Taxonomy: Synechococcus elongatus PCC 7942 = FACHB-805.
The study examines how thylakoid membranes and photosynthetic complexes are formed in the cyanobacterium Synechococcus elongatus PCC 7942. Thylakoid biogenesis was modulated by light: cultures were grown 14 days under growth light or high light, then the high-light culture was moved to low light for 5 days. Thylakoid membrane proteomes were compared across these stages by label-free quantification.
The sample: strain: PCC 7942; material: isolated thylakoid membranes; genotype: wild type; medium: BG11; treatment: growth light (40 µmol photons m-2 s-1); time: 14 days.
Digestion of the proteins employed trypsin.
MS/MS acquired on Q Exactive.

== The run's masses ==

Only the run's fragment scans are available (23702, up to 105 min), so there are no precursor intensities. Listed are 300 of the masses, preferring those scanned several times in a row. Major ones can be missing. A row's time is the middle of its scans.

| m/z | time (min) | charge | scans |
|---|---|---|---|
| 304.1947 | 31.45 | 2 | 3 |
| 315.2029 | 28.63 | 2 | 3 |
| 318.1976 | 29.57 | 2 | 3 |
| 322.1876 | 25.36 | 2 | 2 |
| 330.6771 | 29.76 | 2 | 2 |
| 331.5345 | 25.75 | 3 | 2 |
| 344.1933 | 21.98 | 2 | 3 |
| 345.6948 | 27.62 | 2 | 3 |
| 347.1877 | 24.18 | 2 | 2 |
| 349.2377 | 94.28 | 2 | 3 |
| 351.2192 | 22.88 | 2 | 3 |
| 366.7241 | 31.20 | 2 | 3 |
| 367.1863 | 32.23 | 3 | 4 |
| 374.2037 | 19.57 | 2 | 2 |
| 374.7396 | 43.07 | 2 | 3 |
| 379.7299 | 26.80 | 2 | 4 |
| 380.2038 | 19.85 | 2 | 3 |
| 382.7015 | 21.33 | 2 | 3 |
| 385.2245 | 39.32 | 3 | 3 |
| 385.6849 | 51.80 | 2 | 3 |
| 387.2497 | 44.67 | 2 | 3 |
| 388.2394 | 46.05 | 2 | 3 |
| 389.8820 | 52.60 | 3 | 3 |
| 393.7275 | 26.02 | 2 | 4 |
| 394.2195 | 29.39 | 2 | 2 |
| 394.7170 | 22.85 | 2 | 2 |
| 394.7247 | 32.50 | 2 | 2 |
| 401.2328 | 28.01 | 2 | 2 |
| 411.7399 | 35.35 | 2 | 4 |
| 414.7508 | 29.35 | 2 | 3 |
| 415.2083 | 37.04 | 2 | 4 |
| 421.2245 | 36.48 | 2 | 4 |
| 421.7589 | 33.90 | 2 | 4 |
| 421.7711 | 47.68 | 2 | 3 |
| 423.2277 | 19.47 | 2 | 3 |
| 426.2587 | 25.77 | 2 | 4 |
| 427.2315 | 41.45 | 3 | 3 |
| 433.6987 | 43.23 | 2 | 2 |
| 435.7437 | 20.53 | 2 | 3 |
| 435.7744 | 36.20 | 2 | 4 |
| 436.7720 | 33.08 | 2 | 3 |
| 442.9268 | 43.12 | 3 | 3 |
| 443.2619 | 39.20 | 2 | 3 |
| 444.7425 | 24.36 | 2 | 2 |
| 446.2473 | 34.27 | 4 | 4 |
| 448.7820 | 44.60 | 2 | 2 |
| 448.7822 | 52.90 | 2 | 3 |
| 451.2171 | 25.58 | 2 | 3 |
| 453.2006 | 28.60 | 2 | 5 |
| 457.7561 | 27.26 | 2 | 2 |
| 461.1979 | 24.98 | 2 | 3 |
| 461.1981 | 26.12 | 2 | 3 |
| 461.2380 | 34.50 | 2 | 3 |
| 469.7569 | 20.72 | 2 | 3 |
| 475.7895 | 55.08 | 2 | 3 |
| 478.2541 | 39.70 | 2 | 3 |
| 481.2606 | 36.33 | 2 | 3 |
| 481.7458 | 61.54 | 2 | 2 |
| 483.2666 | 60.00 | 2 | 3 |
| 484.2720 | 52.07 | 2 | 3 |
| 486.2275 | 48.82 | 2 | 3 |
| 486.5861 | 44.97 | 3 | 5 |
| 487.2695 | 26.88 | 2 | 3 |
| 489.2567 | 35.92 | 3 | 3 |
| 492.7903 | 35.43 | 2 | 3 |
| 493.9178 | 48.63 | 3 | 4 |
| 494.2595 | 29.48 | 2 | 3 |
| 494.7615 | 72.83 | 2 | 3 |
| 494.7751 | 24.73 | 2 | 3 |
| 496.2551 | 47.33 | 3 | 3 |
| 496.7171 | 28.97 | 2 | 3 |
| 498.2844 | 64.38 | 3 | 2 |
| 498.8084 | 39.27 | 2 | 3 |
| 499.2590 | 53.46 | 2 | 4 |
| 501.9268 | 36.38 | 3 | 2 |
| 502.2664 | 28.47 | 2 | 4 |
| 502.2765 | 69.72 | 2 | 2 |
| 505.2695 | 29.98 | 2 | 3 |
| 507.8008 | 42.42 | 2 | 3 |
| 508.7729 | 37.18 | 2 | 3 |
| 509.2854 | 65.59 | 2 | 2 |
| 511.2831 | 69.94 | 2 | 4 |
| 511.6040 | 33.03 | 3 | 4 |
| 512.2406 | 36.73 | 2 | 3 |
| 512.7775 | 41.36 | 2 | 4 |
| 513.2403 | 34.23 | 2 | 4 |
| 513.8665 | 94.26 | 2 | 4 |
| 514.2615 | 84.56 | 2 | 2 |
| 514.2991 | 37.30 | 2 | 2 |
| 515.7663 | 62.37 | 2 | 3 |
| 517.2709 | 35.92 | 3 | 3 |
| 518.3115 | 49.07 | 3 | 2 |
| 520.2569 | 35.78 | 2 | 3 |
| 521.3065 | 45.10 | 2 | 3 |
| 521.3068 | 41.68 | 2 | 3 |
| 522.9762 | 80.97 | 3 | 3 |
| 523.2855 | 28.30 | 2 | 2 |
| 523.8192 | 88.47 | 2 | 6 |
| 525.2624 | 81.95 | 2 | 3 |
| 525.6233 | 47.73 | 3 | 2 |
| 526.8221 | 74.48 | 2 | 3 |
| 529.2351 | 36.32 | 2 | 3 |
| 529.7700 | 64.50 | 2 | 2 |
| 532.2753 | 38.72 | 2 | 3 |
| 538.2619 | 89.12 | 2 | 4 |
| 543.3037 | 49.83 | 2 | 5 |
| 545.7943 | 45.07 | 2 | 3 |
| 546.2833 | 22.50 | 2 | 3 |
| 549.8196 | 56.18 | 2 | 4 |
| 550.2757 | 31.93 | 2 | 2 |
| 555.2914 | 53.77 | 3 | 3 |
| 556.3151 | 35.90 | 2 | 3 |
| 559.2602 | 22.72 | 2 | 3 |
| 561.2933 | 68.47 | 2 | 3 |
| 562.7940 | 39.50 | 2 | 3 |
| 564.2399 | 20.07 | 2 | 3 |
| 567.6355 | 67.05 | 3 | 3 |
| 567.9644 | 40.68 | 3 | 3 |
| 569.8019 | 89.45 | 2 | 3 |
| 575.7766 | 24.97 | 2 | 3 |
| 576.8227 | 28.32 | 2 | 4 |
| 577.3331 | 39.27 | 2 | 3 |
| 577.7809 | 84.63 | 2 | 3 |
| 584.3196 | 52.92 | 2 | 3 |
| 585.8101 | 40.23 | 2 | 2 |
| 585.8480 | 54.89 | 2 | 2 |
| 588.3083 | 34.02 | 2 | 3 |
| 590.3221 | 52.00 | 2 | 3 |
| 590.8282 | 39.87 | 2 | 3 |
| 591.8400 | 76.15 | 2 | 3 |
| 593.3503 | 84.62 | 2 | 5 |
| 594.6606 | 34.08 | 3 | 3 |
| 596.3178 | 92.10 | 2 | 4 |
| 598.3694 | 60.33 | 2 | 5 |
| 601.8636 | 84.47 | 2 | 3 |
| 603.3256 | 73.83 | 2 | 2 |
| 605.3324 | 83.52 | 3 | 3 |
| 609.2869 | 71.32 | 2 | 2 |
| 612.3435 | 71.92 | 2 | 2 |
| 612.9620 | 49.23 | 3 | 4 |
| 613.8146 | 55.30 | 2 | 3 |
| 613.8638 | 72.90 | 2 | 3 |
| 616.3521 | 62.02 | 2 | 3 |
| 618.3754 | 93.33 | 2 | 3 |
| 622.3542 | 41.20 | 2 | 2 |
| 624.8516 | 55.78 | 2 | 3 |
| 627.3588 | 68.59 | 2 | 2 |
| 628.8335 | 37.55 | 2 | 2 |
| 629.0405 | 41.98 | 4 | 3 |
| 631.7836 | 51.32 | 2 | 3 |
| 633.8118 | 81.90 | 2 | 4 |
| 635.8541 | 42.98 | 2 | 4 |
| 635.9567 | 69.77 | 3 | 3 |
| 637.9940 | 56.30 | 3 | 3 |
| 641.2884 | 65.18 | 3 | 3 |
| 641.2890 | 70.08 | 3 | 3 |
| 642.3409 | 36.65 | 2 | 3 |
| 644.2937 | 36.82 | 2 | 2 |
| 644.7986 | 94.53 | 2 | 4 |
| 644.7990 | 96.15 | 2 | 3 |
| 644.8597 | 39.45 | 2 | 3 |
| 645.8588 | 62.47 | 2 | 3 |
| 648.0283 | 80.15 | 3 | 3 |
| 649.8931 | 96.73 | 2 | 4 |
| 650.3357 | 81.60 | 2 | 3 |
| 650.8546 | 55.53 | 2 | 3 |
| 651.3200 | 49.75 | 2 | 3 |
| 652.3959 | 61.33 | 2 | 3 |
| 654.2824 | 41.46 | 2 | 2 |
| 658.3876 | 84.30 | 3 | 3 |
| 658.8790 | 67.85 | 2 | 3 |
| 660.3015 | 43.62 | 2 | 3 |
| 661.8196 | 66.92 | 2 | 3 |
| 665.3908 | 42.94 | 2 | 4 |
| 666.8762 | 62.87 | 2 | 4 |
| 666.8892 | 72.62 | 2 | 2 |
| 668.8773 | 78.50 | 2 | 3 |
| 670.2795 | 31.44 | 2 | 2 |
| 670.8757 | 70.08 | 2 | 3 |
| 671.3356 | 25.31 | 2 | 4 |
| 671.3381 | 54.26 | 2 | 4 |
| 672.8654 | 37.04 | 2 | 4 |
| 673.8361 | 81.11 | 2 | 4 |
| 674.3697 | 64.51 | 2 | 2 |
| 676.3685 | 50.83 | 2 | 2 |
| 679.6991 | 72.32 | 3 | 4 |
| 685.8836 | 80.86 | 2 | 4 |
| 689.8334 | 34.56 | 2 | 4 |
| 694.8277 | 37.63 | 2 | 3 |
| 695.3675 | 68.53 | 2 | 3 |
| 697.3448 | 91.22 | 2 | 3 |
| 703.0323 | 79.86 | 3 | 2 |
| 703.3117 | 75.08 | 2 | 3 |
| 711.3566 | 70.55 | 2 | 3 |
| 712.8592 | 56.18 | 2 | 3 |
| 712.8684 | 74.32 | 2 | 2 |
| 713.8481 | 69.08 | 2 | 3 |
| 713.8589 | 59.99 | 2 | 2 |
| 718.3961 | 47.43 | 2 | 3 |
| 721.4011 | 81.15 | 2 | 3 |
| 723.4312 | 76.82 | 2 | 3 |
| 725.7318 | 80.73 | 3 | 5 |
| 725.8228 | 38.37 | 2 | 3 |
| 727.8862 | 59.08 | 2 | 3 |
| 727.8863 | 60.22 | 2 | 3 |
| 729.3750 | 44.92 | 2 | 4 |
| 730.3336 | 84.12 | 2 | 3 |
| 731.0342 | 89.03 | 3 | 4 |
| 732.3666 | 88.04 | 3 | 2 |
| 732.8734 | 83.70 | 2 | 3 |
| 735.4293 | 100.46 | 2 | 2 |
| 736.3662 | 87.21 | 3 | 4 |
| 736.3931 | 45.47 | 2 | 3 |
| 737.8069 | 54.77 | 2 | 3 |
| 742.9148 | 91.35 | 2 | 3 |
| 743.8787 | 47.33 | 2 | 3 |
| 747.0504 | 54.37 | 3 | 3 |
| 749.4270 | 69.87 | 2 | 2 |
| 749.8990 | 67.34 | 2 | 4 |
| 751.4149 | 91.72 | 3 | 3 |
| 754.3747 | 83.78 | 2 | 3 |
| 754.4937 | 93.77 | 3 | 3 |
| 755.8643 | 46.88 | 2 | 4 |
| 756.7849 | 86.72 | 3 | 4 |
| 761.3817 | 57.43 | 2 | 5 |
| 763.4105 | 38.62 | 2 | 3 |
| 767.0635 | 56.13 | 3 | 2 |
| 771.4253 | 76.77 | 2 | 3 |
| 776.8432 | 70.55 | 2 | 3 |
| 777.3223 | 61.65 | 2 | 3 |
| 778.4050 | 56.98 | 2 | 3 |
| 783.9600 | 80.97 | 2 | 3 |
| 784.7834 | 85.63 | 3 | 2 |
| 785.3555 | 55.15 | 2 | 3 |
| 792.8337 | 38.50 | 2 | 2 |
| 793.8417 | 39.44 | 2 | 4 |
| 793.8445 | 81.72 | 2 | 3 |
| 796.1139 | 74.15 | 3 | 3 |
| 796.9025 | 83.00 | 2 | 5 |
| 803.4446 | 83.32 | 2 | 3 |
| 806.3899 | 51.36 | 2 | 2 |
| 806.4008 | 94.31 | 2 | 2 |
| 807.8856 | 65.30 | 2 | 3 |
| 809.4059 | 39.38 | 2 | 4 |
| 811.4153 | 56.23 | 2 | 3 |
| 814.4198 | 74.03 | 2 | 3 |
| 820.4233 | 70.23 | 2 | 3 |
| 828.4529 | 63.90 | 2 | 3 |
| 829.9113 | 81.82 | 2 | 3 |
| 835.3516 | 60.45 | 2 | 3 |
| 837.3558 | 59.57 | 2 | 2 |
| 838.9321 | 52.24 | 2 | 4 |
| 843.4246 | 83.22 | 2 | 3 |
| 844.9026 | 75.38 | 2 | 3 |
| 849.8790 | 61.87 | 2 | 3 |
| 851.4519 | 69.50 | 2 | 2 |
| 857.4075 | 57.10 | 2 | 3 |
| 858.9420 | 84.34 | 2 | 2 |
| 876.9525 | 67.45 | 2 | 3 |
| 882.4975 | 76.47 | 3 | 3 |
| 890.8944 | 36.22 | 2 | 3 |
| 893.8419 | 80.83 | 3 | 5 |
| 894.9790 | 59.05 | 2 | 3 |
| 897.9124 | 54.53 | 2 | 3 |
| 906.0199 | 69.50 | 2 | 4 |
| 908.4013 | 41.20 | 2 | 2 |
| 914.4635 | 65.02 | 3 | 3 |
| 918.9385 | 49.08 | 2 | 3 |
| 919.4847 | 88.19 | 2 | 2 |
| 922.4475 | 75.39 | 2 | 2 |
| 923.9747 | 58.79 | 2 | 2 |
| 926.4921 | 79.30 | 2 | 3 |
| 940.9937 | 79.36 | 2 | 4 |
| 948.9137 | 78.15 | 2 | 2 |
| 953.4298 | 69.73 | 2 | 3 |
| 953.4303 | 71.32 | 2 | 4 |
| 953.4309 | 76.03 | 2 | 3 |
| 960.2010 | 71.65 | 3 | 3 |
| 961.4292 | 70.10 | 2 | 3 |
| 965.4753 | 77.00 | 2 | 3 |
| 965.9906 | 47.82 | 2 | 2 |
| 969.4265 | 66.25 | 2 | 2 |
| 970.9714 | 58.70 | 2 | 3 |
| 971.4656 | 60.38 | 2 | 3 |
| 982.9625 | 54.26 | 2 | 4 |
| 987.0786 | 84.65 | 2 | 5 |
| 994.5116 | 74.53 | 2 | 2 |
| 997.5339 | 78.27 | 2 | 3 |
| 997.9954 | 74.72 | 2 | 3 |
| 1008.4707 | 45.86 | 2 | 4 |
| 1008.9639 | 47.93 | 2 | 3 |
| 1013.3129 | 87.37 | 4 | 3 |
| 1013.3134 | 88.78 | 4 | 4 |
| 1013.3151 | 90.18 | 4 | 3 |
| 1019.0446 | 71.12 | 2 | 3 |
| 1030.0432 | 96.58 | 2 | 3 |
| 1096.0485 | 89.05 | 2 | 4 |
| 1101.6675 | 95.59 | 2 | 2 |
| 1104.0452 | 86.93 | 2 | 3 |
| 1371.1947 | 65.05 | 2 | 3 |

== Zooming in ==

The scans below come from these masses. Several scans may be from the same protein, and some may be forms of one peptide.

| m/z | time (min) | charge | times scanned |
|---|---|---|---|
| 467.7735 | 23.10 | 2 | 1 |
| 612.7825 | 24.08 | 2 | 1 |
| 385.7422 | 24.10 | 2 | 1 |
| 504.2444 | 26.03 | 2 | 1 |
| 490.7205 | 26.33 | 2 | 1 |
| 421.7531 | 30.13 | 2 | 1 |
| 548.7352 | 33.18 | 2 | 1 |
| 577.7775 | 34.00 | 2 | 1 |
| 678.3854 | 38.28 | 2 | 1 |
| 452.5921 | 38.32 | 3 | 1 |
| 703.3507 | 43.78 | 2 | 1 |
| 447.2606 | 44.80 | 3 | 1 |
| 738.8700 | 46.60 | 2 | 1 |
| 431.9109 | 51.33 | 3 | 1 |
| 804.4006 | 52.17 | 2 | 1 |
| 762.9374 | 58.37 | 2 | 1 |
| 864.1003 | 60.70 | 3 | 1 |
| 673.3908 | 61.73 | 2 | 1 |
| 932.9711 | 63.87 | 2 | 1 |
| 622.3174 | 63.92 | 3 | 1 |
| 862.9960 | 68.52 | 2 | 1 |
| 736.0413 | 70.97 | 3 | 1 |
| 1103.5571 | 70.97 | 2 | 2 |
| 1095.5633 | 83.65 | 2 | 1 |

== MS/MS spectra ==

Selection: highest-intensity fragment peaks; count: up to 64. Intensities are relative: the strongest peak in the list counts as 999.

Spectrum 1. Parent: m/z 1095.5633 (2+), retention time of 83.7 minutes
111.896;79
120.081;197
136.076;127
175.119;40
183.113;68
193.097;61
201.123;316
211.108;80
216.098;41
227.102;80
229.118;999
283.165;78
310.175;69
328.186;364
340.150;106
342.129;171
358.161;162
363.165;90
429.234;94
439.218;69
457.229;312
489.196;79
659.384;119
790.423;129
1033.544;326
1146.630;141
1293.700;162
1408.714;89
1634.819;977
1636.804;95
Suggested sequence: VEVEVPEDFLGSVMGNLISR - 0.99
Peak annotations: 120.081: immonium F, 175.119: y1, 201.123: a2, 211.108: b2-18, 227.102: internal PE, 229.118: b2, 310.175: b3-18, 328.186: b3, 340.150: internal EVE-18, 342.129: internal PED, 358.161: internal EVE, 429.234: a4, 439.218: b4-18, 457.229: b4, 489.196: internal PEDF, 659.384: y6, 790.423: y7, 1033.544: y10, 1146.630: y11, 1293.700: y12, 1408.714: y13, 1634.819: y15

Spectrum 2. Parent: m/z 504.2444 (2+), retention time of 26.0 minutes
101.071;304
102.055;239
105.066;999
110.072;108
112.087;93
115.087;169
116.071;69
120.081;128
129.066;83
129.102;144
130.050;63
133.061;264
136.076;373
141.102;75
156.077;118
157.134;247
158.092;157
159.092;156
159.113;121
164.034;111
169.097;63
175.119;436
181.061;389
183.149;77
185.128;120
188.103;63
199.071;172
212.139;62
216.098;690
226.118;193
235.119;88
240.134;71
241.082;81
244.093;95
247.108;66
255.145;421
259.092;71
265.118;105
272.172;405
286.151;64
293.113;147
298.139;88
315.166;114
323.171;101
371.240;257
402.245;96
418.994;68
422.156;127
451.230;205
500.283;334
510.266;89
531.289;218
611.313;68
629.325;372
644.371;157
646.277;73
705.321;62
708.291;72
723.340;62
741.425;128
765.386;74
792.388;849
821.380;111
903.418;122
Suggested sequence: SQYEEVPR - 0.99
Peak annotations: 101.071: immonium Q, 102.055: immonium E, 112.087: immonium R-17, 136.076: immonium Y, 158.092: y1-17, 175.119: y1, 188.103: a2, 199.071: b2-17, 216.098: b2, 241.082: internal EE-18, 255.145: y2-17, 259.092: internal EE, 265.118: internal YE-28, 272.172: y2, 293.113: internal YE, 315.166: y5^2+, 371.240: y3, 422.156: internal YEE, 500.283: y4, 611.313: y5-18, 629.325: y5, 792.388: y6, 903.418: y7-17

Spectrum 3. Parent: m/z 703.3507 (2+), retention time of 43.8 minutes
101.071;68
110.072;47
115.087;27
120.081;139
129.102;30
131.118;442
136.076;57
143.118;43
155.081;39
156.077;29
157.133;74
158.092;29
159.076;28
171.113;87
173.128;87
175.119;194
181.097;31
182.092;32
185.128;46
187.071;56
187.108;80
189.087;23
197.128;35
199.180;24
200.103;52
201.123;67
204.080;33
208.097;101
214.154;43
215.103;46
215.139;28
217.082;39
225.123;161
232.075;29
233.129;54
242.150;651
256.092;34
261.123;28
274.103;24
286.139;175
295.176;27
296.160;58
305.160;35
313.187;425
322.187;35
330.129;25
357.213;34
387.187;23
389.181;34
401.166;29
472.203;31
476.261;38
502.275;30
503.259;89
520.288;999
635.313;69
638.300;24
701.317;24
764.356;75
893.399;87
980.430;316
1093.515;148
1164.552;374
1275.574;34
Suggested sequence: LQALSEEDPTFR - 0.99
Peak annotations: 101.071: immonium Q, 120.081: immonium F, 157.133: internal AL-28, 158.092: y1-17, 173.128: internal LS-28, 175.119: y1, 185.128: internal AL, 189.087: internal SE-28, 200.103: internal QA, 201.123: internal LS, 214.154: a2, 217.082: internal SE, 225.123: b2-17, 242.150: b2, 295.176: b3-18, 296.160: b3-17, 305.160: y2-17, 313.187: b3, 322.187: y2, 502.275: y4-18, 503.259: y4-17, 520.288: y4, 635.313: y5, 638.300: y11-17^2+, 764.356: y6, 893.399: y7, 980.430: y8, 1093.515: y9, 1164.552: y10, 1275.574: y11-17

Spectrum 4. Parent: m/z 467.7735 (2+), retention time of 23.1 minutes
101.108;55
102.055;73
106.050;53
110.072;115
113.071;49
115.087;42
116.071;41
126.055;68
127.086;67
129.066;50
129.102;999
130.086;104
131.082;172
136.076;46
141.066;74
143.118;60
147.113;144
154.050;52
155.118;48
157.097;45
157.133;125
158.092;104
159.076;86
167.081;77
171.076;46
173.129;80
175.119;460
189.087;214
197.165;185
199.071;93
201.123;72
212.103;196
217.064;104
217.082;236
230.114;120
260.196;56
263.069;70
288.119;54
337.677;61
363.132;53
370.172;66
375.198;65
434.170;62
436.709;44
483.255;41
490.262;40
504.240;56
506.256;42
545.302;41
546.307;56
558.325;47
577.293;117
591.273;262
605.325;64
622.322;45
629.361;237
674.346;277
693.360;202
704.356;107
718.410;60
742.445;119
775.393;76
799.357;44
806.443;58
Suggested sequence: KIAGSM(+15.99)AIK - 0.90
Peak annotations: 101.108: a1, 129.102: y1-18, 130.086: y1-17, 147.113: y1, 260.196: y2, 558.325: y6-64, 622.322: y6, 629.361: y7-64, 693.360: y7, 742.445: y8-64, 806.443: y8

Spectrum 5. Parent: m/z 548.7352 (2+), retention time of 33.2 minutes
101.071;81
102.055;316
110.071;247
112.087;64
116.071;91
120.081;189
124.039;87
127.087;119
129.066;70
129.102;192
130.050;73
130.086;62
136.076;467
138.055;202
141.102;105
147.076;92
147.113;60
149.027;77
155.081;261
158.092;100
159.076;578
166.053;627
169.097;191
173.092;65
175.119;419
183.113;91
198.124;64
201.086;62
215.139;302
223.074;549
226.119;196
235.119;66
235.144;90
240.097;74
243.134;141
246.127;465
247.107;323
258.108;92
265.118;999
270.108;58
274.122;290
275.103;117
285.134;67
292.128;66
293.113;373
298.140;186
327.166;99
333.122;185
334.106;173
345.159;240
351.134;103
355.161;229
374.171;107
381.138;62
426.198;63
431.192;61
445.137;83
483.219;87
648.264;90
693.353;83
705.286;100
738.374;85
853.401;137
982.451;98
Suggested sequence: EYVGPAEQGM(+15.99) - 0.99
Peak annotations: 101.071: immonium Q, 102.055: a1, 136.076: immonium Y, 159.076: y2-64, 166.053: y1, 223.074: y2, 226.119: internal GPA, 265.118: a2, 275.103: b2-18, 293.113: b2, 298.140: internal PAE, 333.122: y3-18, 334.106: y3-17, 351.134: y3, 355.161: internal GPAE, 374.171: b3-18, 426.198: internal PAEQ, 431.192: b4-18, 483.219: internal PAEQG, 648.264: y6, 705.286: y7

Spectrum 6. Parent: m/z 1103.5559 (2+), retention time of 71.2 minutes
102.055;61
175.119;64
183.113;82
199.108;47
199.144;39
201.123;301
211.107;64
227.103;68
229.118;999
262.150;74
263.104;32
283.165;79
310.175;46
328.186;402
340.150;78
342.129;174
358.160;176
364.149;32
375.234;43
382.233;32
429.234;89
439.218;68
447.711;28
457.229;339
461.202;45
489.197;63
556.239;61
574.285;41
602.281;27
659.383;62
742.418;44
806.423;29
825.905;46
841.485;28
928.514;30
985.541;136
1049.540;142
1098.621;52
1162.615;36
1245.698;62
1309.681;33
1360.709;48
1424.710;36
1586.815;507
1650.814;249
Relative to scan 1, the neutral mass is about 15.99 Da heavier. Shared peaks include scan 1's b2, b3, b4, y1 and y6. Moved by the same mass: that scan's y7 to 806.423, y10 to 1049.540, y11 to 1162.615, y12 to 1309.681, y13 to 1424.710.
Suggested sequence: VEVEVPEDFLGSVM(+15.99)GNLISR - 0.99
Peak annotations: 102.055: immonium E, 175.119: y1, 199.108: internal PE-28, 201.123: a2, 211.107: b2-18, 227.103: internal PE, 229.118: b2, 262.150: y2, 263.104: internal DF, 310.175: b3-18, 328.186: b3, 340.150: internal EVE-18, 342.129: internal PED, 358.160: internal EVE, 375.234: y3, 429.234: a4, 439.218: b4-18, 457.229: b4, 489.197: internal PEDF, 602.281: internal PEDFL, 659.383: y6, 742.418: y7-64, 806.423: y7, 825.905: y15^2+, 841.485: y8-64, 928.514: y9-64, 985.541: y10-64, 1049.540: y10, 1098.621: y11-64, 1162.615: y11, 1245.698: y12-64, 1309.681: y12, 1424.710: y13, 1586.815: y15-64, 1650.814: y15

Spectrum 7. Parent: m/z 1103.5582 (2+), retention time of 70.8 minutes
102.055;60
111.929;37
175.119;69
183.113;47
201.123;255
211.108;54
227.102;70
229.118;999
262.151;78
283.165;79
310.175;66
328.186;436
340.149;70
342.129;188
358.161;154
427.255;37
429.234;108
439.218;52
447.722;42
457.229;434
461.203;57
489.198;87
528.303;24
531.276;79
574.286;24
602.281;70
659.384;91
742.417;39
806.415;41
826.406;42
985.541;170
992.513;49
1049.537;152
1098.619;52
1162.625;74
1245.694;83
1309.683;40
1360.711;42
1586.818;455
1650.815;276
The same precursor as scan 6 and at about the same time. Recurring here: scan 6's y1, y2, y6, y7, y10, y11, y12 and y15.
Suggested sequence: VEVEVPEDFLGSVM(+15.99)GNLISR - 0.99
Peak annotations: 102.055: immonium E, 175.119: y1, 201.123: a2, 211.108: b2-18, 227.102: internal PE, 229.118: b2, 262.151: y2, 310.175: b3-18, 328.186: b3, 340.149: internal EVE-18, 342.129: internal PED, 358.161: internal EVE, 429.234: a4, 439.218: b4-18, 457.229: b4, 489.198: internal PEDF, 602.281: internal PEDFL, 659.384: y6, 742.417: y7-64, 806.415: y7, 985.541: y10-64, 992.513: y9, 1049.537: y10, 1098.619: y11-64, 1162.625: y11, 1245.694: y12-64, 1309.683: y12, 1586.818: y15-64, 1650.815: y15

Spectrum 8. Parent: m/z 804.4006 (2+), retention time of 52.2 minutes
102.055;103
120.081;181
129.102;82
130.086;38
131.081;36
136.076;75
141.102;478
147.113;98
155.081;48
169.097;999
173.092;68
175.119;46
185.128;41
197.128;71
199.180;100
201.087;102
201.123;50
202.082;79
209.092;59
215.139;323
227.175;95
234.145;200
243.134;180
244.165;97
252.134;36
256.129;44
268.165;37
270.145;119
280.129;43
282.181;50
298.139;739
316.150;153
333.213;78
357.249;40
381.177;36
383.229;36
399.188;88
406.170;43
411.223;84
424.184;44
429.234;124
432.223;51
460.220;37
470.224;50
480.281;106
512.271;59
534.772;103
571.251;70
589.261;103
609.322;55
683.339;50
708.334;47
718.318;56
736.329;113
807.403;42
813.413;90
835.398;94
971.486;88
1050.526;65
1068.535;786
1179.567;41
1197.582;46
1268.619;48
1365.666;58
Suggested sequence: LEPAEPGTGFEFVSK - 0.99
Peak annotations: 102.055: immonium E, 120.081: immonium F, 129.102: y1-18, 130.086: y1-17, 147.113: y1, 215.139: a2, 234.145: y2, 243.134: b2, 256.129: internal PGT, 280.129: internal EPA-18, 298.139: internal EPA, 333.213: y3, 383.229: a4, 411.223: b4, 424.184: internal FEF, 460.220: internal PGTGF, 480.281: y4, 534.772: y10^2+, 589.261: internal PGTGFE, 609.322: y5, 683.339: y13^2+, 813.413: y7, 971.486: y9, 1050.526: y10-18, 1068.535: y10, 1179.567: y11-18, 1197.582: y11, 1268.619: y12, 1365.666: y13

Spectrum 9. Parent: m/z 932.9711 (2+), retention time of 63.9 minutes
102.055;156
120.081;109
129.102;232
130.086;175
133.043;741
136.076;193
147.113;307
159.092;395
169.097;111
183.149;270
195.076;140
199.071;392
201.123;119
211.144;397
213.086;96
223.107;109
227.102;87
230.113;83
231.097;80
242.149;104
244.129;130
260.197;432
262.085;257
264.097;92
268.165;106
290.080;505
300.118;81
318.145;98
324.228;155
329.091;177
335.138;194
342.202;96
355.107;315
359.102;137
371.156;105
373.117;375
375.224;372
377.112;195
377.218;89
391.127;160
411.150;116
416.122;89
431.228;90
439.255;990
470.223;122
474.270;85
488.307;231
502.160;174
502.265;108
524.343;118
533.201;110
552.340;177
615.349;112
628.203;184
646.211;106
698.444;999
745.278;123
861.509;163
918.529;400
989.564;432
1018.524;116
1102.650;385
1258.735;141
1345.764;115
Suggested sequence: ETC(+57.02)ESGVLAGYPLIDIK - 0.99
Peak annotations: 102.055: a1, 129.102: y1-18, 130.086: y1-17, 133.043: immonium C(cam), 136.076: immonium Y, 147.113: y1, 213.086: b2-18, 231.097: b2, 242.149: internal LAG, 244.129: internal SGV, 260.197: y2, 318.145: internal GYP, 324.228: internal PLI, 342.202: internal LID, 359.102: internal C(+57.02)ES-18, 373.117: b3-18, 375.224: y3, 377.112: internal C(+57.02)ES, 391.127: b3, 431.228: internal GYPL, 439.255: internal PLID, 488.307: y4, 502.160: b4-18, 552.340: internal PLIDI, 646.211: b6-18, 698.444: y6, 745.278: b7-18, 861.509: y7, 918.529: y8, 989.564: y9, 1102.650: y10, 1258.735: y12, 1345.764: y13

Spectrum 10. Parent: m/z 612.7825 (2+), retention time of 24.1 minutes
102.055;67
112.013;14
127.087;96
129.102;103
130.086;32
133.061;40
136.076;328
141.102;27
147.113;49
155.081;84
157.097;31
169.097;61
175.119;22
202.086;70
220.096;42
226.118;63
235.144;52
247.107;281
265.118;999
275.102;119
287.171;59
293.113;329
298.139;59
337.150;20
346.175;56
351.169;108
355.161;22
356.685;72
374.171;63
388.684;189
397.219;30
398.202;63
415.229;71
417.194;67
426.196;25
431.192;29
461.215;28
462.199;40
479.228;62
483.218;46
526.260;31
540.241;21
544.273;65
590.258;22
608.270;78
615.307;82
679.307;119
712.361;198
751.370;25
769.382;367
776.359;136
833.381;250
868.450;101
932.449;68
Relative to scan 5, this peptide measures about 128.09 Da heavier. Recurring here: scan 5's b2. Moved by the same mass: that scan's y2 to 351.169 (y3 here), y3 to 479.228 (y4 here), y6 to 776.359 (y7 here), y7 to 833.381 (y8 here).
Suggested sequence: EYVGPAEQGM(+15.99)K - 0.99
Peak annotations: 102.055: a1, 127.087: internal GP-28, 129.102: y1-18, 130.086: y1-17, 136.076: immonium Y, 141.102: internal PA-28, 147.113: y1, 155.081: internal GP, 157.097: internal VG, 169.097: internal PA, 226.118: internal GPA, 265.118: a2, 275.102: b2-18, 287.171: y3-64, 293.113: b2, 298.139: internal PAE, 351.169: y3, 355.161: internal GPAE, 356.685: y7-64^2+, 374.171: b3-18, 388.684: y7^2+, 415.229: y4-64, 417.194: y8^2+, 426.196: internal PAEQ, 431.192: b4-18, 461.215: y4-18, 462.199: y4-17, 479.228: y4, 483.218: internal PAEQG, 544.273: y5-64, 590.258: y5-18, 608.270: y5, 615.307: y6-64, 679.307: y6, 712.361: y7-64, 769.382: y8-64, 776.359: y7, 833.381: y8, 868.450: y9-64, 932.449: y9

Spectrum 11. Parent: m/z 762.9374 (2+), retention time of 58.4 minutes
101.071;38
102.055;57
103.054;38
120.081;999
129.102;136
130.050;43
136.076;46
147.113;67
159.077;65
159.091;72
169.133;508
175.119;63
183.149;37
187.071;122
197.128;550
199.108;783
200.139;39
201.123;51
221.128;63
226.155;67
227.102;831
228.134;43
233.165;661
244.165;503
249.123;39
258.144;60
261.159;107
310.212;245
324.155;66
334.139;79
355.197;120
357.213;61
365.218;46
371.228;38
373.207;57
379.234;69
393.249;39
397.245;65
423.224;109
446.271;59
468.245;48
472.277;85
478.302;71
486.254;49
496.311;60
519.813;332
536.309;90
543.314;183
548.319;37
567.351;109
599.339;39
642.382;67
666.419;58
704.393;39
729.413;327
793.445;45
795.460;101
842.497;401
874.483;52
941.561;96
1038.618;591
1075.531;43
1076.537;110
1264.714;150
Suggested sequence: FIPEPVISVAVEPK - 0.99
Peak annotations: 102.055: immonium E, 120.081: immonium F, 129.102: y1-18, 147.113: y1, 169.133: internal PV-28, 197.128: internal PV, 199.108: internal PE-28, 201.123: internal IS, 226.155: y2-18, 227.102: internal PE, 233.165: a2, 244.165: y2, 258.144: internal SVA, 261.159: b2, 310.212: internal PVI, 324.155: internal PEP, 355.197: y3-18, 357.213: internal SVAV, 371.228: internal ISVA, 373.207: y3, 397.245: internal PVIS, 423.224: internal PEPV, 472.277: y4, 496.311: internal PVISV, 519.813: y10^2+, 536.309: internal PEPVI, 543.314: y5, 567.351: internal PVISVA, 642.382: y6, 729.413: y7, 842.497: y8, 941.561: y9, 1038.618: y10, 1264.714: y12

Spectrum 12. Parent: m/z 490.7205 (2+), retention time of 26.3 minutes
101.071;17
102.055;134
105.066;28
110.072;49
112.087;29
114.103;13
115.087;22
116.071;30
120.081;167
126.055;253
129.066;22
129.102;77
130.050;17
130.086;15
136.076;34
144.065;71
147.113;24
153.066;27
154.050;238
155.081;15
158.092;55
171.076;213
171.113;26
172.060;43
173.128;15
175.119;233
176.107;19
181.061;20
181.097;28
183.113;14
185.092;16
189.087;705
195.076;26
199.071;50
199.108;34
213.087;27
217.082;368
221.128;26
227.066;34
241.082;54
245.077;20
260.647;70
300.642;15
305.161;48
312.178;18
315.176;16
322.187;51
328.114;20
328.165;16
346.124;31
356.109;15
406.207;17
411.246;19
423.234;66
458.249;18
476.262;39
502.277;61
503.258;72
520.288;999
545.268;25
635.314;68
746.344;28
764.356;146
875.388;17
Compared with scan 3, this peptide measures about 425.26 Da lighter. Recurring here: scan 3's y1, y2, y4, y5 and y6.
Suggested sequence: SEEDPTFR - 0.99
Peak annotations: 102.055: immonium E, 112.087: immonium R-17, 120.081: immonium F, 158.092: y1-17, 171.113: internal PT-28, 175.119: y1, 181.097: internal PT-18, 185.092: internal DP-28, 189.087: a2, 199.071: b2-18, 199.108: internal PT, 213.087: internal DP, 217.082: b2, 227.066: internal ED-18, 245.077: internal ED, 260.647: y4^2+, 305.161: y2-17, 322.187: y2, 328.114: b3-18, 346.124: b3, 406.207: y3-17, 423.234: y3, 502.277: y4-18, 503.258: y4-17, 520.288: y4, 635.314: y5, 746.344: y6-18, 764.356: y6, 875.388: y7-18

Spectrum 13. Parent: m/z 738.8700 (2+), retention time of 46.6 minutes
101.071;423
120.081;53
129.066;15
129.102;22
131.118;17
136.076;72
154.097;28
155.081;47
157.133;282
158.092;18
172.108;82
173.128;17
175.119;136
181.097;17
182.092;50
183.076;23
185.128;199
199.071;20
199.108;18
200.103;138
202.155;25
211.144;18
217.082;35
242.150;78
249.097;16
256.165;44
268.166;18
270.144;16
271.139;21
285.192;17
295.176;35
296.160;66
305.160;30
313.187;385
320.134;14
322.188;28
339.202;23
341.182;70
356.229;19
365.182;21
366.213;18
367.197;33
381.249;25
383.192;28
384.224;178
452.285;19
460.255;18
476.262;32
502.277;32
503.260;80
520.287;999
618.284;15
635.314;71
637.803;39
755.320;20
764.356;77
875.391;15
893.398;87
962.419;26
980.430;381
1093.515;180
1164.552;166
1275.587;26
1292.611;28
Against scan 3, this peptide measures about 71.04 Da heavier. The peaks in common include that scan's y2, y4, y5, y6, y7, y8, y9 and y10. Moved by the same mass: scan 3's b2 to 313.187 (b3 here), b3 to 384.224 (b4 here).
Suggested sequence: ALQALSEEDPTFR - 0.99
Peak annotations: 101.071: immonium Q, 120.081: immonium F, 157.133: a2, 158.092: y1-17, 172.108: internal QA-28, 175.119: y1, 181.097: internal PT-18, 185.128: b2, 199.071: internal SE-18, 199.108: internal PT, 200.103: internal QA, 217.082: internal SE, 242.150: internal LQ, 285.192: a3, 295.176: b3-18, 296.160: b3-17, 305.160: y2-17, 313.187: b3, 322.188: y2, 356.229: a4, 366.213: b4-18, 367.197: b4-17, 384.224: b4, 502.277: y4-18, 503.260: y4-17, 520.287: y4, 618.284: y5-17, 635.314: y5, 637.803: y11-18^2+, 764.356: y6, 875.391: y7-18, 893.398: y7, 962.419: y8-18, 980.430: y8, 1093.515: y9, 1164.552: y10, 1275.587: y11-17, 1292.611: y11

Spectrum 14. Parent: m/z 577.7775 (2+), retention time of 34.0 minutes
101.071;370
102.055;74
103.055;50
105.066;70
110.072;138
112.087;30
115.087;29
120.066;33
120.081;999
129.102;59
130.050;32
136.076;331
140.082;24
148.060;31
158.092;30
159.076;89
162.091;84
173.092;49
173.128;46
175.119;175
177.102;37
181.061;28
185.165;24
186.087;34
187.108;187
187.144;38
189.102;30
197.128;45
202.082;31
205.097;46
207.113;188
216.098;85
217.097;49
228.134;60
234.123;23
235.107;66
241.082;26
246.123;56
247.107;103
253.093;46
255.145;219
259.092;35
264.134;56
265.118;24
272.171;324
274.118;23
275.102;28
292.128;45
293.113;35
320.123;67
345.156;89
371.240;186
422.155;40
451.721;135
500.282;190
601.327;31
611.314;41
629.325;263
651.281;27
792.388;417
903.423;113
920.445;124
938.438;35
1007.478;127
Against scan 2, this peptide measures about 147.07 Da heavier. The peaks in common include that scan's y1, y2, y3, y4, y5 and y6.
Suggested sequence: FSQYEEVPR - 0.99
Peak annotations: 101.071: immonium Q, 102.055: immonium E, 112.087: immonium R-17, 120.081: immonium F, 136.076: immonium Y, 158.092: y1-17, 175.119: y1, 197.128: internal VP, 207.113: a2, 216.098: internal SQ, 217.097: b2-18, 235.107: b2, 241.082: internal EE-18, 255.145: y2-17, 259.092: internal EE, 264.134: internal QY-28, 265.118: internal YE-28, 272.171: y2, 275.102: internal YE-18, 292.128: internal QY, 293.113: internal YE, 345.156: b3-18, 371.240: y3, 422.155: internal YEE, 451.721: y7-18^2+, 500.282: y4, 611.314: y5-18, 629.325: y5, 792.388: y6, 903.423: y7-17, 920.445: y7, 1007.478: y8

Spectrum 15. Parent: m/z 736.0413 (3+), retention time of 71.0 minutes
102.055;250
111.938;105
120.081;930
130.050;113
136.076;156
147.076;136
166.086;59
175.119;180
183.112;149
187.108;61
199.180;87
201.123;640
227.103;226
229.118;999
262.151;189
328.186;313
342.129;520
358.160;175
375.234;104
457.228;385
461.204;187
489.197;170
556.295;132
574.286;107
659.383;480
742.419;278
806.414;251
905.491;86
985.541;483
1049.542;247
Same neutral mass as scan 7, in a different charge state and at about the same time. The peaks in common include that scan's b2, b3, b4, y1, y2, y6, y7 and y10.
Suggested sequence: VEVEVPEDFLGSVM(+15.99)GNLISR - 0.99
Peak annotations: 102.055: immonium E, 120.081: immonium F, 175.119: y1, 187.108: internal SV, 201.123: a2, 227.103: internal PE, 229.118: b2, 262.151: y2, 328.186: b3, 342.129: internal PED, 358.160: internal EVE, 375.234: y3, 457.228: b4, 489.197: internal PEDF, 556.295: b5, 659.383: y6, 742.419: y7-64, 806.414: y7, 905.491: y8, 985.541: y10-64, 1049.542: y10

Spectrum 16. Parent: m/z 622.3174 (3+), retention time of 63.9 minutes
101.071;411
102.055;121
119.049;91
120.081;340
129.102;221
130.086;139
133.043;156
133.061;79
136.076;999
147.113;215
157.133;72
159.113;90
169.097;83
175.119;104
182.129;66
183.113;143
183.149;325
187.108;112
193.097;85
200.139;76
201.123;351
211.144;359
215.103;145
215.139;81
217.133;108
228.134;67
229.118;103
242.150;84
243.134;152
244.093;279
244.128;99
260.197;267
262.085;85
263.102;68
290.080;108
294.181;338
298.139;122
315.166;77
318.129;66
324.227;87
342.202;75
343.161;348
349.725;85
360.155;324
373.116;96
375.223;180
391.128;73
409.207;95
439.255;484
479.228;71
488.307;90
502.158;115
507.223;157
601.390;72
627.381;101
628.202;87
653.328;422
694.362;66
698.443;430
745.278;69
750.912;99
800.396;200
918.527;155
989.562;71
Same neutral mass as scan 9, in a different charge state and at about the same time. Shared peaks include scan 9's b3, y1, y2, y3, y4, y6, y8 and y9.
Suggested sequence: ETC(+57.02)ESGVLAGYPLIDIK - 0.99
Peak annotations: 102.055: a1, 129.102: y1-18, 130.086: y1-17, 133.043: immonium C(cam), 136.076: immonium Y, 147.113: y1, 242.150: internal LAG, 244.128: internal SGV, 260.197: y2, 324.227: internal PLI, 342.202: internal LID, 349.725: y6^2+, 373.116: b3-18, 375.223: y3, 391.128: b3, 439.255: internal PLID, 488.307: y4, 502.158: b4-18, 601.390: y5, 698.443: y6, 745.278: b7-18, 918.527: y8, 989.562: y9

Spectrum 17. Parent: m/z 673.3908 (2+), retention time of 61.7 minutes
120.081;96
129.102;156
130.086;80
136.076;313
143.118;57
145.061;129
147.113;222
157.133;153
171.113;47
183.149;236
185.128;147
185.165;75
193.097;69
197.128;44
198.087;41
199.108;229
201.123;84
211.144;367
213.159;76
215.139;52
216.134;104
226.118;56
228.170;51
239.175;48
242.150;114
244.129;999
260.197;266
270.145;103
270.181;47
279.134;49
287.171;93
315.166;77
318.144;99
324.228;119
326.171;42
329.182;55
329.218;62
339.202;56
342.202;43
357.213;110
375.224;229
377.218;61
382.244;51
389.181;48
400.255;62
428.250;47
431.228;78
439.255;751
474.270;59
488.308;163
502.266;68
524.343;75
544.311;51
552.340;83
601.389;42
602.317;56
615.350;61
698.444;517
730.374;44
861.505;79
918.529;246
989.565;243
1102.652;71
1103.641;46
Compared with scan 9, this peptide measures about 519.16 Da lighter. Shared peaks include that scan's y2, y3, y4, y6, y7, y8, y9 and y10.
Suggested sequence: SGVLAGYPLIDIK - 0.99
Peak annotations: 129.102: y1-18, 130.086: y1-17, 136.076: immonium Y, 145.061: b2, 147.113: y1, 157.133: internal LA-28, 183.149: internal PL-28, 185.128: internal LA, 185.165: internal VL-28, 211.144: internal PL, 213.159: internal VL, 216.134: a3, 226.118: b3-18, 242.150: internal LAG, 244.129: b3, 260.197: y2, 270.181: internal GVL, 318.144: internal GYP, 324.228: internal PLI, 329.218: a4, 339.202: b4-18, 342.202: internal LID, 357.213: b4, 375.224: y3, 389.181: internal AGYP, 400.255: a5, 428.250: b5, 431.228: internal GYPL, 439.255: internal PLID, 488.308: y4, 552.340: internal PLIDI, 601.389: y5, 698.444: y6, 861.505: y7, 918.529: y8, 989.565: y9, 1102.652: y10

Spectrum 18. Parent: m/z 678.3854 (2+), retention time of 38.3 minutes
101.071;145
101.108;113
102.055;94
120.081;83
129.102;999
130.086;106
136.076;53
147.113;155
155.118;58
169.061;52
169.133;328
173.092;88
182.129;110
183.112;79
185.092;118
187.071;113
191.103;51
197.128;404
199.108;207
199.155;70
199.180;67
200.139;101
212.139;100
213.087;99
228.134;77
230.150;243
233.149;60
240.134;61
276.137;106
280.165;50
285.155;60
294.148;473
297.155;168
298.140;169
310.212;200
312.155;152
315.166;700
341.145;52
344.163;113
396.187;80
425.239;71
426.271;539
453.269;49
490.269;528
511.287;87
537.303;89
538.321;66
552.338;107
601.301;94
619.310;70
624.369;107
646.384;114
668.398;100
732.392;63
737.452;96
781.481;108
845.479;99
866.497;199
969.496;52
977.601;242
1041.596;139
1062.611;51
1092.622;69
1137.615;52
Suggested sequence: KADPVLLEPVM(+15.99)K - 0.99
Peak annotations: 101.108: a1, 102.055: immonium E, 129.102: y1-18, 130.086: y1-17, 147.113: y1, 182.129: b2-18, 183.112: b2-17, 200.139: b2, 230.150: y2-64, 276.137: y2-18, 294.148: y2, 297.155: b3-18, 298.140: b3-17, 310.212: internal PVL, 312.155: internal DPV, 315.166: b3, 344.163: internal PVM(+15.99), 425.239: b8-17^2+, 426.271: y4-64, 453.269: internal LLEP, 490.269: y4, 511.287: b5, 552.338: internal PVLLE, 601.301: y5-18, 619.310: y5, 624.369: b6, 646.384: prec-64^2+, 668.398: y6-64, 732.392: y6, 737.452: b7, 781.481: y7-64, 845.479: y7, 866.497: b8, 977.601: y9-64, 1041.596: y9, 1062.611: b10, 1092.622: y10-64

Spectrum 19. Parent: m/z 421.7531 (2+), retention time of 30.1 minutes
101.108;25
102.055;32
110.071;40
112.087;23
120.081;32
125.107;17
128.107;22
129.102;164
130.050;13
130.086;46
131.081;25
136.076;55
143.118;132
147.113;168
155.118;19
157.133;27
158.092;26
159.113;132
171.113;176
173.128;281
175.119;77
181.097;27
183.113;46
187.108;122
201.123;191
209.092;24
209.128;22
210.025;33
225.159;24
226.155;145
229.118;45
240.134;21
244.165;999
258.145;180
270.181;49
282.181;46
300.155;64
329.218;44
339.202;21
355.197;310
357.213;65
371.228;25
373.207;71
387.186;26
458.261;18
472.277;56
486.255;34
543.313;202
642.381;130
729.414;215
Against scan 11, this peptide measures about 682.37 Da lighter. The peaks in common include that scan's y1, y2, y3, y4, y5, y6 and y7.
Suggested sequence: ISVAVEPK - 0.99
Peak annotations: 101.108: immonium K, 102.055: immonium E, 129.102: y1-18, 130.086: y1-17, 143.118: internal VA-28, 147.113: y1, 159.113: internal SV-28, 171.113: internal VA, 173.128: a2, 183.113: b2-18, 187.108: internal SV, 201.123: b2, 226.155: y2-18, 229.118: internal VE, 240.134: internal SVA-18, 244.165: y2, 258.145: internal SVA, 270.181: internal VAV, 282.181: b3-18, 300.155: internal AVE, 355.197: y3-18, 357.213: internal SVAV, 371.228: b4, 373.207: y3, 472.277: y4, 543.313: y5, 642.381: y6, 729.414: y7

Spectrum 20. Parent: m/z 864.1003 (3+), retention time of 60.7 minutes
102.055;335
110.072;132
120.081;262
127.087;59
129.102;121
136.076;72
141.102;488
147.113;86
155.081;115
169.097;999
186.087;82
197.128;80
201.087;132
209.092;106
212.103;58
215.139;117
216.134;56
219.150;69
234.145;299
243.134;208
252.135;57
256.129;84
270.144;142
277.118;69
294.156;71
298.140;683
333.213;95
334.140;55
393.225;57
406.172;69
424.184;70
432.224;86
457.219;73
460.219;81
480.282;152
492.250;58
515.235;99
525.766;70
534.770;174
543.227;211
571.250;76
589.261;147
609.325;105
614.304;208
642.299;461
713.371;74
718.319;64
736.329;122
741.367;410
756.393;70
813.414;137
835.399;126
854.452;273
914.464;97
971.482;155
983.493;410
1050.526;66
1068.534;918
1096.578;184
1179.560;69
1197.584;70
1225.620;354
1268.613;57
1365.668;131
Compared with scan 8, this peptide measures about 982.49 Da heavier. The peaks in common include that scan's y5, y7, y9, y10, y10^2+, y11, y12 and y13. Shifted by that mass: scan 8's b2 to 1225.620 (b11 here).
Suggested sequence: GQYGHVVIELEPAEPGTGFEFVSK - 0.99
Peak annotations: 102.055: immonium E, 110.072: immonium H, 120.081: immonium F, 127.087: internal PG-28, 129.102: y1-18, 136.076: immonium Y, 141.102: internal PA-28, 147.113: y1, 155.081: internal PG, 169.097: internal PA, 186.087: b2, 201.087: internal AE, 215.139: internal IE-28, 216.134: y2-18, 234.145: y2, 243.134: internal IE, 256.129: internal PGT, 277.118: internal FE, 294.156: internal GHV, 298.140: internal EPA, 333.213: y3, 334.140: internal GFE, 393.225: internal GHVV, 406.172: b4, 424.184: internal FEF, 457.219: internal YGHV, 460.219: internal PGTGF, 480.282: y4, 492.250: b9^2+, 515.235: a5, 525.766: y10-18^2+, 534.770: y10^2+, 543.227: b5, 589.261: internal PGTGFE, 609.325: y5, 614.304: a6, 642.299: b6, 713.371: a7, 741.367: b7, 756.393: y6, 813.414: y7, 854.452: b8, 914.464: y8, 971.482: y9, 983.493: b9, 1050.526: y10-18, 1068.534: y10, 1096.578: b10, 1179.560: y11-18, 1197.584: y11, 1225.620: b11, 1268.613: y12, 1365.668: y13

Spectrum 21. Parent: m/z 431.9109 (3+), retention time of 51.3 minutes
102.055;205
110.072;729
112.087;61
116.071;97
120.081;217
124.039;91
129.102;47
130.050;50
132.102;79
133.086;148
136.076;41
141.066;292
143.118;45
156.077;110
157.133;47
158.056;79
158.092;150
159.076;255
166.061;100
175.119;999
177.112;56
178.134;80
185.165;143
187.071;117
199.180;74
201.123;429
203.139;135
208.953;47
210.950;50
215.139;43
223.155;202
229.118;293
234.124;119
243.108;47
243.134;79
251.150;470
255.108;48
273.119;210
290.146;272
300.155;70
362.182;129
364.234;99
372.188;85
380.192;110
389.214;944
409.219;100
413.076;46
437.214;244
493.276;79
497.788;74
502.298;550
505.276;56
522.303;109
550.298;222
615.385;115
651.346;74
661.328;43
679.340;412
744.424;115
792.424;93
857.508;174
Suggested sequence: GELHLEILVDR - 0.99
Peak annotations: 102.055: immonium E, 110.072: immonium H, 112.087: immonium R-17, 158.092: y1-17, 159.076: a2, 175.119: y1, 187.071: b2, 215.139: internal EL-28, 223.155: internal LH-28, 243.134: internal EL, 251.150: internal LH, 273.119: y2-17, 290.146: y2, 300.155: b3, 362.182: internal ELH-18, 364.234: internal LHL, 372.188: y3-17, 380.192: internal ELH, 389.214: y3, 409.219: a4, 437.214: b4, 493.276: internal ELHL, 497.788: y8^2+, 502.298: y4, 522.303: a5, 550.298: b5, 615.385: y5, 651.346: a6, 661.328: b6-18, 679.340: b6, 744.424: y6, 792.424: b7, 857.508: y7

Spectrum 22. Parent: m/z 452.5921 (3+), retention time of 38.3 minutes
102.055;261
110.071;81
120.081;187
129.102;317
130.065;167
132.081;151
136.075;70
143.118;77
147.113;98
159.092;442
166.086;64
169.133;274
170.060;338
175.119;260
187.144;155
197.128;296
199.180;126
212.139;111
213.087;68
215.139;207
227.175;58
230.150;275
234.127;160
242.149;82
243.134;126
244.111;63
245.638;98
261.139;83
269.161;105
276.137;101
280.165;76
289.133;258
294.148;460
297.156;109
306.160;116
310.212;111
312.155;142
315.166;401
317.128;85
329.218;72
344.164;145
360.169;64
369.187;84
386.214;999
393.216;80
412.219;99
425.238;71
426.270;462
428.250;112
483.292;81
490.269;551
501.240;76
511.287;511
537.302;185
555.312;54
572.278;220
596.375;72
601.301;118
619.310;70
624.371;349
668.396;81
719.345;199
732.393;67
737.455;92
Same neutral mass as scan 18, at another charge and at about the same time. The peaks in common include scan 18's b5, b6, b7, y1, y2, y4, y5 and y6.
Suggested sequence: KADPVLLEPVM(+15.99)K - 0.99
Peak annotations: 102.055: immonium E, 129.102: y1-18, 147.113: y1, 230.150: y2-64, 245.638: y4^2+, 276.137: y2-18, 294.148: y2, 297.156: b3-18, 310.212: internal PVL, 312.155: internal DPV, 315.166: b3, 329.218: y3-64, 344.164: internal PVM(+15.99), 393.216: y3, 412.219: b4, 425.238: b8-17^2+, 426.270: y4-64, 483.292: a5, 490.269: y4, 511.287: b5, 555.312: y5-64, 596.375: a6, 601.301: y5-18, 619.310: y5, 624.371: b6, 668.396: y6-64, 732.393: y6, 737.455: b7
Looks chimeric with: WFADPNR, 2+, precursor 453.22. Ions: 175.119: y1, 386.214: y3, 501.240: y4, 572.278: y5, 719.345: y6

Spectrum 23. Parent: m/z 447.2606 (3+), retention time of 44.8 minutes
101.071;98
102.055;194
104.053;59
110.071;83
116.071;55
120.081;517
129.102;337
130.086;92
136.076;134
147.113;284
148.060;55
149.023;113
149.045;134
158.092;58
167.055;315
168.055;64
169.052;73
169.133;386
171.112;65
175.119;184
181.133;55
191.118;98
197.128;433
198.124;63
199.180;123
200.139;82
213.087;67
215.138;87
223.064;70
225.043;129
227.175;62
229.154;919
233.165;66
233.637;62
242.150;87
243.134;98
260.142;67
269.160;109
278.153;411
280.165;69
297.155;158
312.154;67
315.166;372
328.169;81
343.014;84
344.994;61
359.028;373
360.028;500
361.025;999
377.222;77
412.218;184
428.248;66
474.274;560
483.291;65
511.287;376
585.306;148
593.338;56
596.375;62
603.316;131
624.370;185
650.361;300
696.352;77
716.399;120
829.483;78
Against scan 22, the neutral mass is about 15.99 Da lighter. The peaks in common include that scan's b3, b4, b5, b6 and y1. Shifted by that mass: that scan's y2 to 278.153, y3 to 377.222, y4 to 474.274, y5 to 603.316, y6 to 716.399.
Suggested sequence: KADPVLLEPVMK - 0.99
Peak annotations: 102.055: immonium E, 104.053: immonium M, 129.102: y1-18, 130.086: y1-17, 147.113: y1, 200.139: b2, 260.142: y2-18, 278.153: y2, 297.155: b3-18, 312.154: internal DPV, 315.166: b3, 328.169: internal PVM, 377.222: y3, 412.218: b4, 474.274: y4, 483.291: a5, 511.287: b5, 585.306: y5-18, 596.375: a6, 603.316: y5, 624.370: b6, 716.399: y6, 829.483: y7

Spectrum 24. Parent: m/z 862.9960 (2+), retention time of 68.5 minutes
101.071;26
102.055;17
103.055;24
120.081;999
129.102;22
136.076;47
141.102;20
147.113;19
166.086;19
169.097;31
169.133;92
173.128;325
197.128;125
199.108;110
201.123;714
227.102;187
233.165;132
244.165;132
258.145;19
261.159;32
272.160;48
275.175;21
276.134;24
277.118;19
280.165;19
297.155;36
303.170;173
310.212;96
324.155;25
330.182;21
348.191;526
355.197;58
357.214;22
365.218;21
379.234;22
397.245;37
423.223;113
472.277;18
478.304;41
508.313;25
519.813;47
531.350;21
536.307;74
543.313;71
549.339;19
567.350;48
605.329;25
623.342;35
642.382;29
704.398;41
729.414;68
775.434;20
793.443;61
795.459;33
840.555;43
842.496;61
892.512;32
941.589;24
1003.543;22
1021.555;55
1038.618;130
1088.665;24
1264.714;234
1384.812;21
Compared with scan 11, this peptide measures about 200.12 Da heavier. The peaks in common include scan 11's y4, y5, y6, y7, y8, y10, y10^2+ and y12.
Suggested sequence: SLFIPEPVISVAVEPK - 0.99
Peak annotations: 102.055: immonium E, 120.081: immonium F, 129.102: y1-18, 147.113: y1, 169.133: internal PV-28, 173.128: a2, 197.128: internal PV, 199.108: internal PE-28, 201.123: b2, 227.102: internal PE, 233.165: internal LF-28, 244.165: y2, 258.145: internal SVA, 261.159: internal LF, 310.212: internal PVI, 324.155: internal PEP, 330.182: b3-18, 348.191: b3, 355.197: y3-18, 357.214: internal SVAV, 397.245: internal PVIS, 423.223: internal PEPV, 472.277: y4, 519.813: y10^2+, 536.307: internal PEPVI, 543.313: y5, 567.350: internal PVISVA, 623.342: internal PEPVIS, 642.382: y6, 729.414: y7, 842.496: y8, 1038.618: y10, 1264.714: y12

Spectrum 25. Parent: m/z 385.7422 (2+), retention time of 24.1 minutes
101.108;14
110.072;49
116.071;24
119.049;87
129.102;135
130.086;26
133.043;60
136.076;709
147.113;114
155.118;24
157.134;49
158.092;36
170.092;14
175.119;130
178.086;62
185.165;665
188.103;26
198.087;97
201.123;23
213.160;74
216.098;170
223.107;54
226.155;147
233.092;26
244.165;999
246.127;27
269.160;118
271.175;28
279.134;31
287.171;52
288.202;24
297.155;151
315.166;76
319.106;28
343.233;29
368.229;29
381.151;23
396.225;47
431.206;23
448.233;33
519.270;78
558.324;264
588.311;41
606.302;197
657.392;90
Suggested sequence: IVGGTVPK - 0.98
Peak annotations: 101.108: immonium K, 129.102: y1-18, 130.086: y1-17, 147.113: y1, 185.165: a2, 198.087: internal GGT-18, 201.123: internal TV, 213.160: b2, 216.098: internal GGT, 226.155: y2-18, 244.165: y2, 315.166: internal VGGT, 343.233: y3, 558.324: y6, 657.392: y7

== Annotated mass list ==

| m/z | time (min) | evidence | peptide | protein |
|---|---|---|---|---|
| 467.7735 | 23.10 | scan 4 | KIAGSM(+15.99)AIK | fusA |
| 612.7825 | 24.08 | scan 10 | EYVGPAEQGM(+15.99)K | fusA |
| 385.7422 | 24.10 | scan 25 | IVGGTVPK | fusA |
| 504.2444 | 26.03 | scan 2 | SQYEEVPR | fusA |
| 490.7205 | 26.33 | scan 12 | SEEDPTFR | fusA |
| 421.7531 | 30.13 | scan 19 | ISVAVEPK | fusA |
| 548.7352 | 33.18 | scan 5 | EYVGPAEQGM(+15.99) | fusA |
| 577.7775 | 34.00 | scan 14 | FSQYEEVPR | fusA |
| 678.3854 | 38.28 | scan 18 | KADPVLLEPVM(+15.99)K | fusA |
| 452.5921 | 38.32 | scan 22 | KADPVLLEPVM(+15.99)K | fusA |
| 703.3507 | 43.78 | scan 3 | LQALSEEDPTFR | fusA |
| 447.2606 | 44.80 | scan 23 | KADPVLLEPVMK | fusA |
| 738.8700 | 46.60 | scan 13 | ALQALSEEDPTFR | fusA |
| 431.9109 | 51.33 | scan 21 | GELHLEILVDR | fusA |
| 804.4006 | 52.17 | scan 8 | LEPAEPGTGFEFVSK | fusA |
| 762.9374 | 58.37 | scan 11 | FIPEPVISVAVEPK | fusA |
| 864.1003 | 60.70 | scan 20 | GQYGHVVIELEPAEPGTGFEFVSK | fusA |
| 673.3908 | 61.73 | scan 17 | SGVLAGYPLIDIK | fusA |
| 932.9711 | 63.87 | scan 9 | ETC(+57.02)ESGVLAGYPLIDIK | fusA |
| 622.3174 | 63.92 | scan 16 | ETC(+57.02)ESGVLAGYPLIDIK | fusA |
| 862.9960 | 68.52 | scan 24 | SLFIPEPVISVAVEPK | fusA |
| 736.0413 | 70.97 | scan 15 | VEVEVPEDFLGSVM(+15.99)GNLISR | fusA |
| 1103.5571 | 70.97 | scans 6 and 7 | VEVEVPEDFLGSVM(+15.99)GNLISR | fusA |
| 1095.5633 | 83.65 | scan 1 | VEVEVPEDFLGSVMGNLISR | fusA |

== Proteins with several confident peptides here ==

- Scans 1, 2, 3, 4, 5, 6, 7, 8, 9, 10, 11, 12, 13, 14, 15, 16, 17, 18, 19, 20, 21, 22, 23, 24 and 25: 19 peptides of Elongation factor G (fusA, Q31PV4). These scans cover residues 400-415, 426-438, 454-464, 504-563, 582-590, 595-626 and 672-680 of its 694 residues.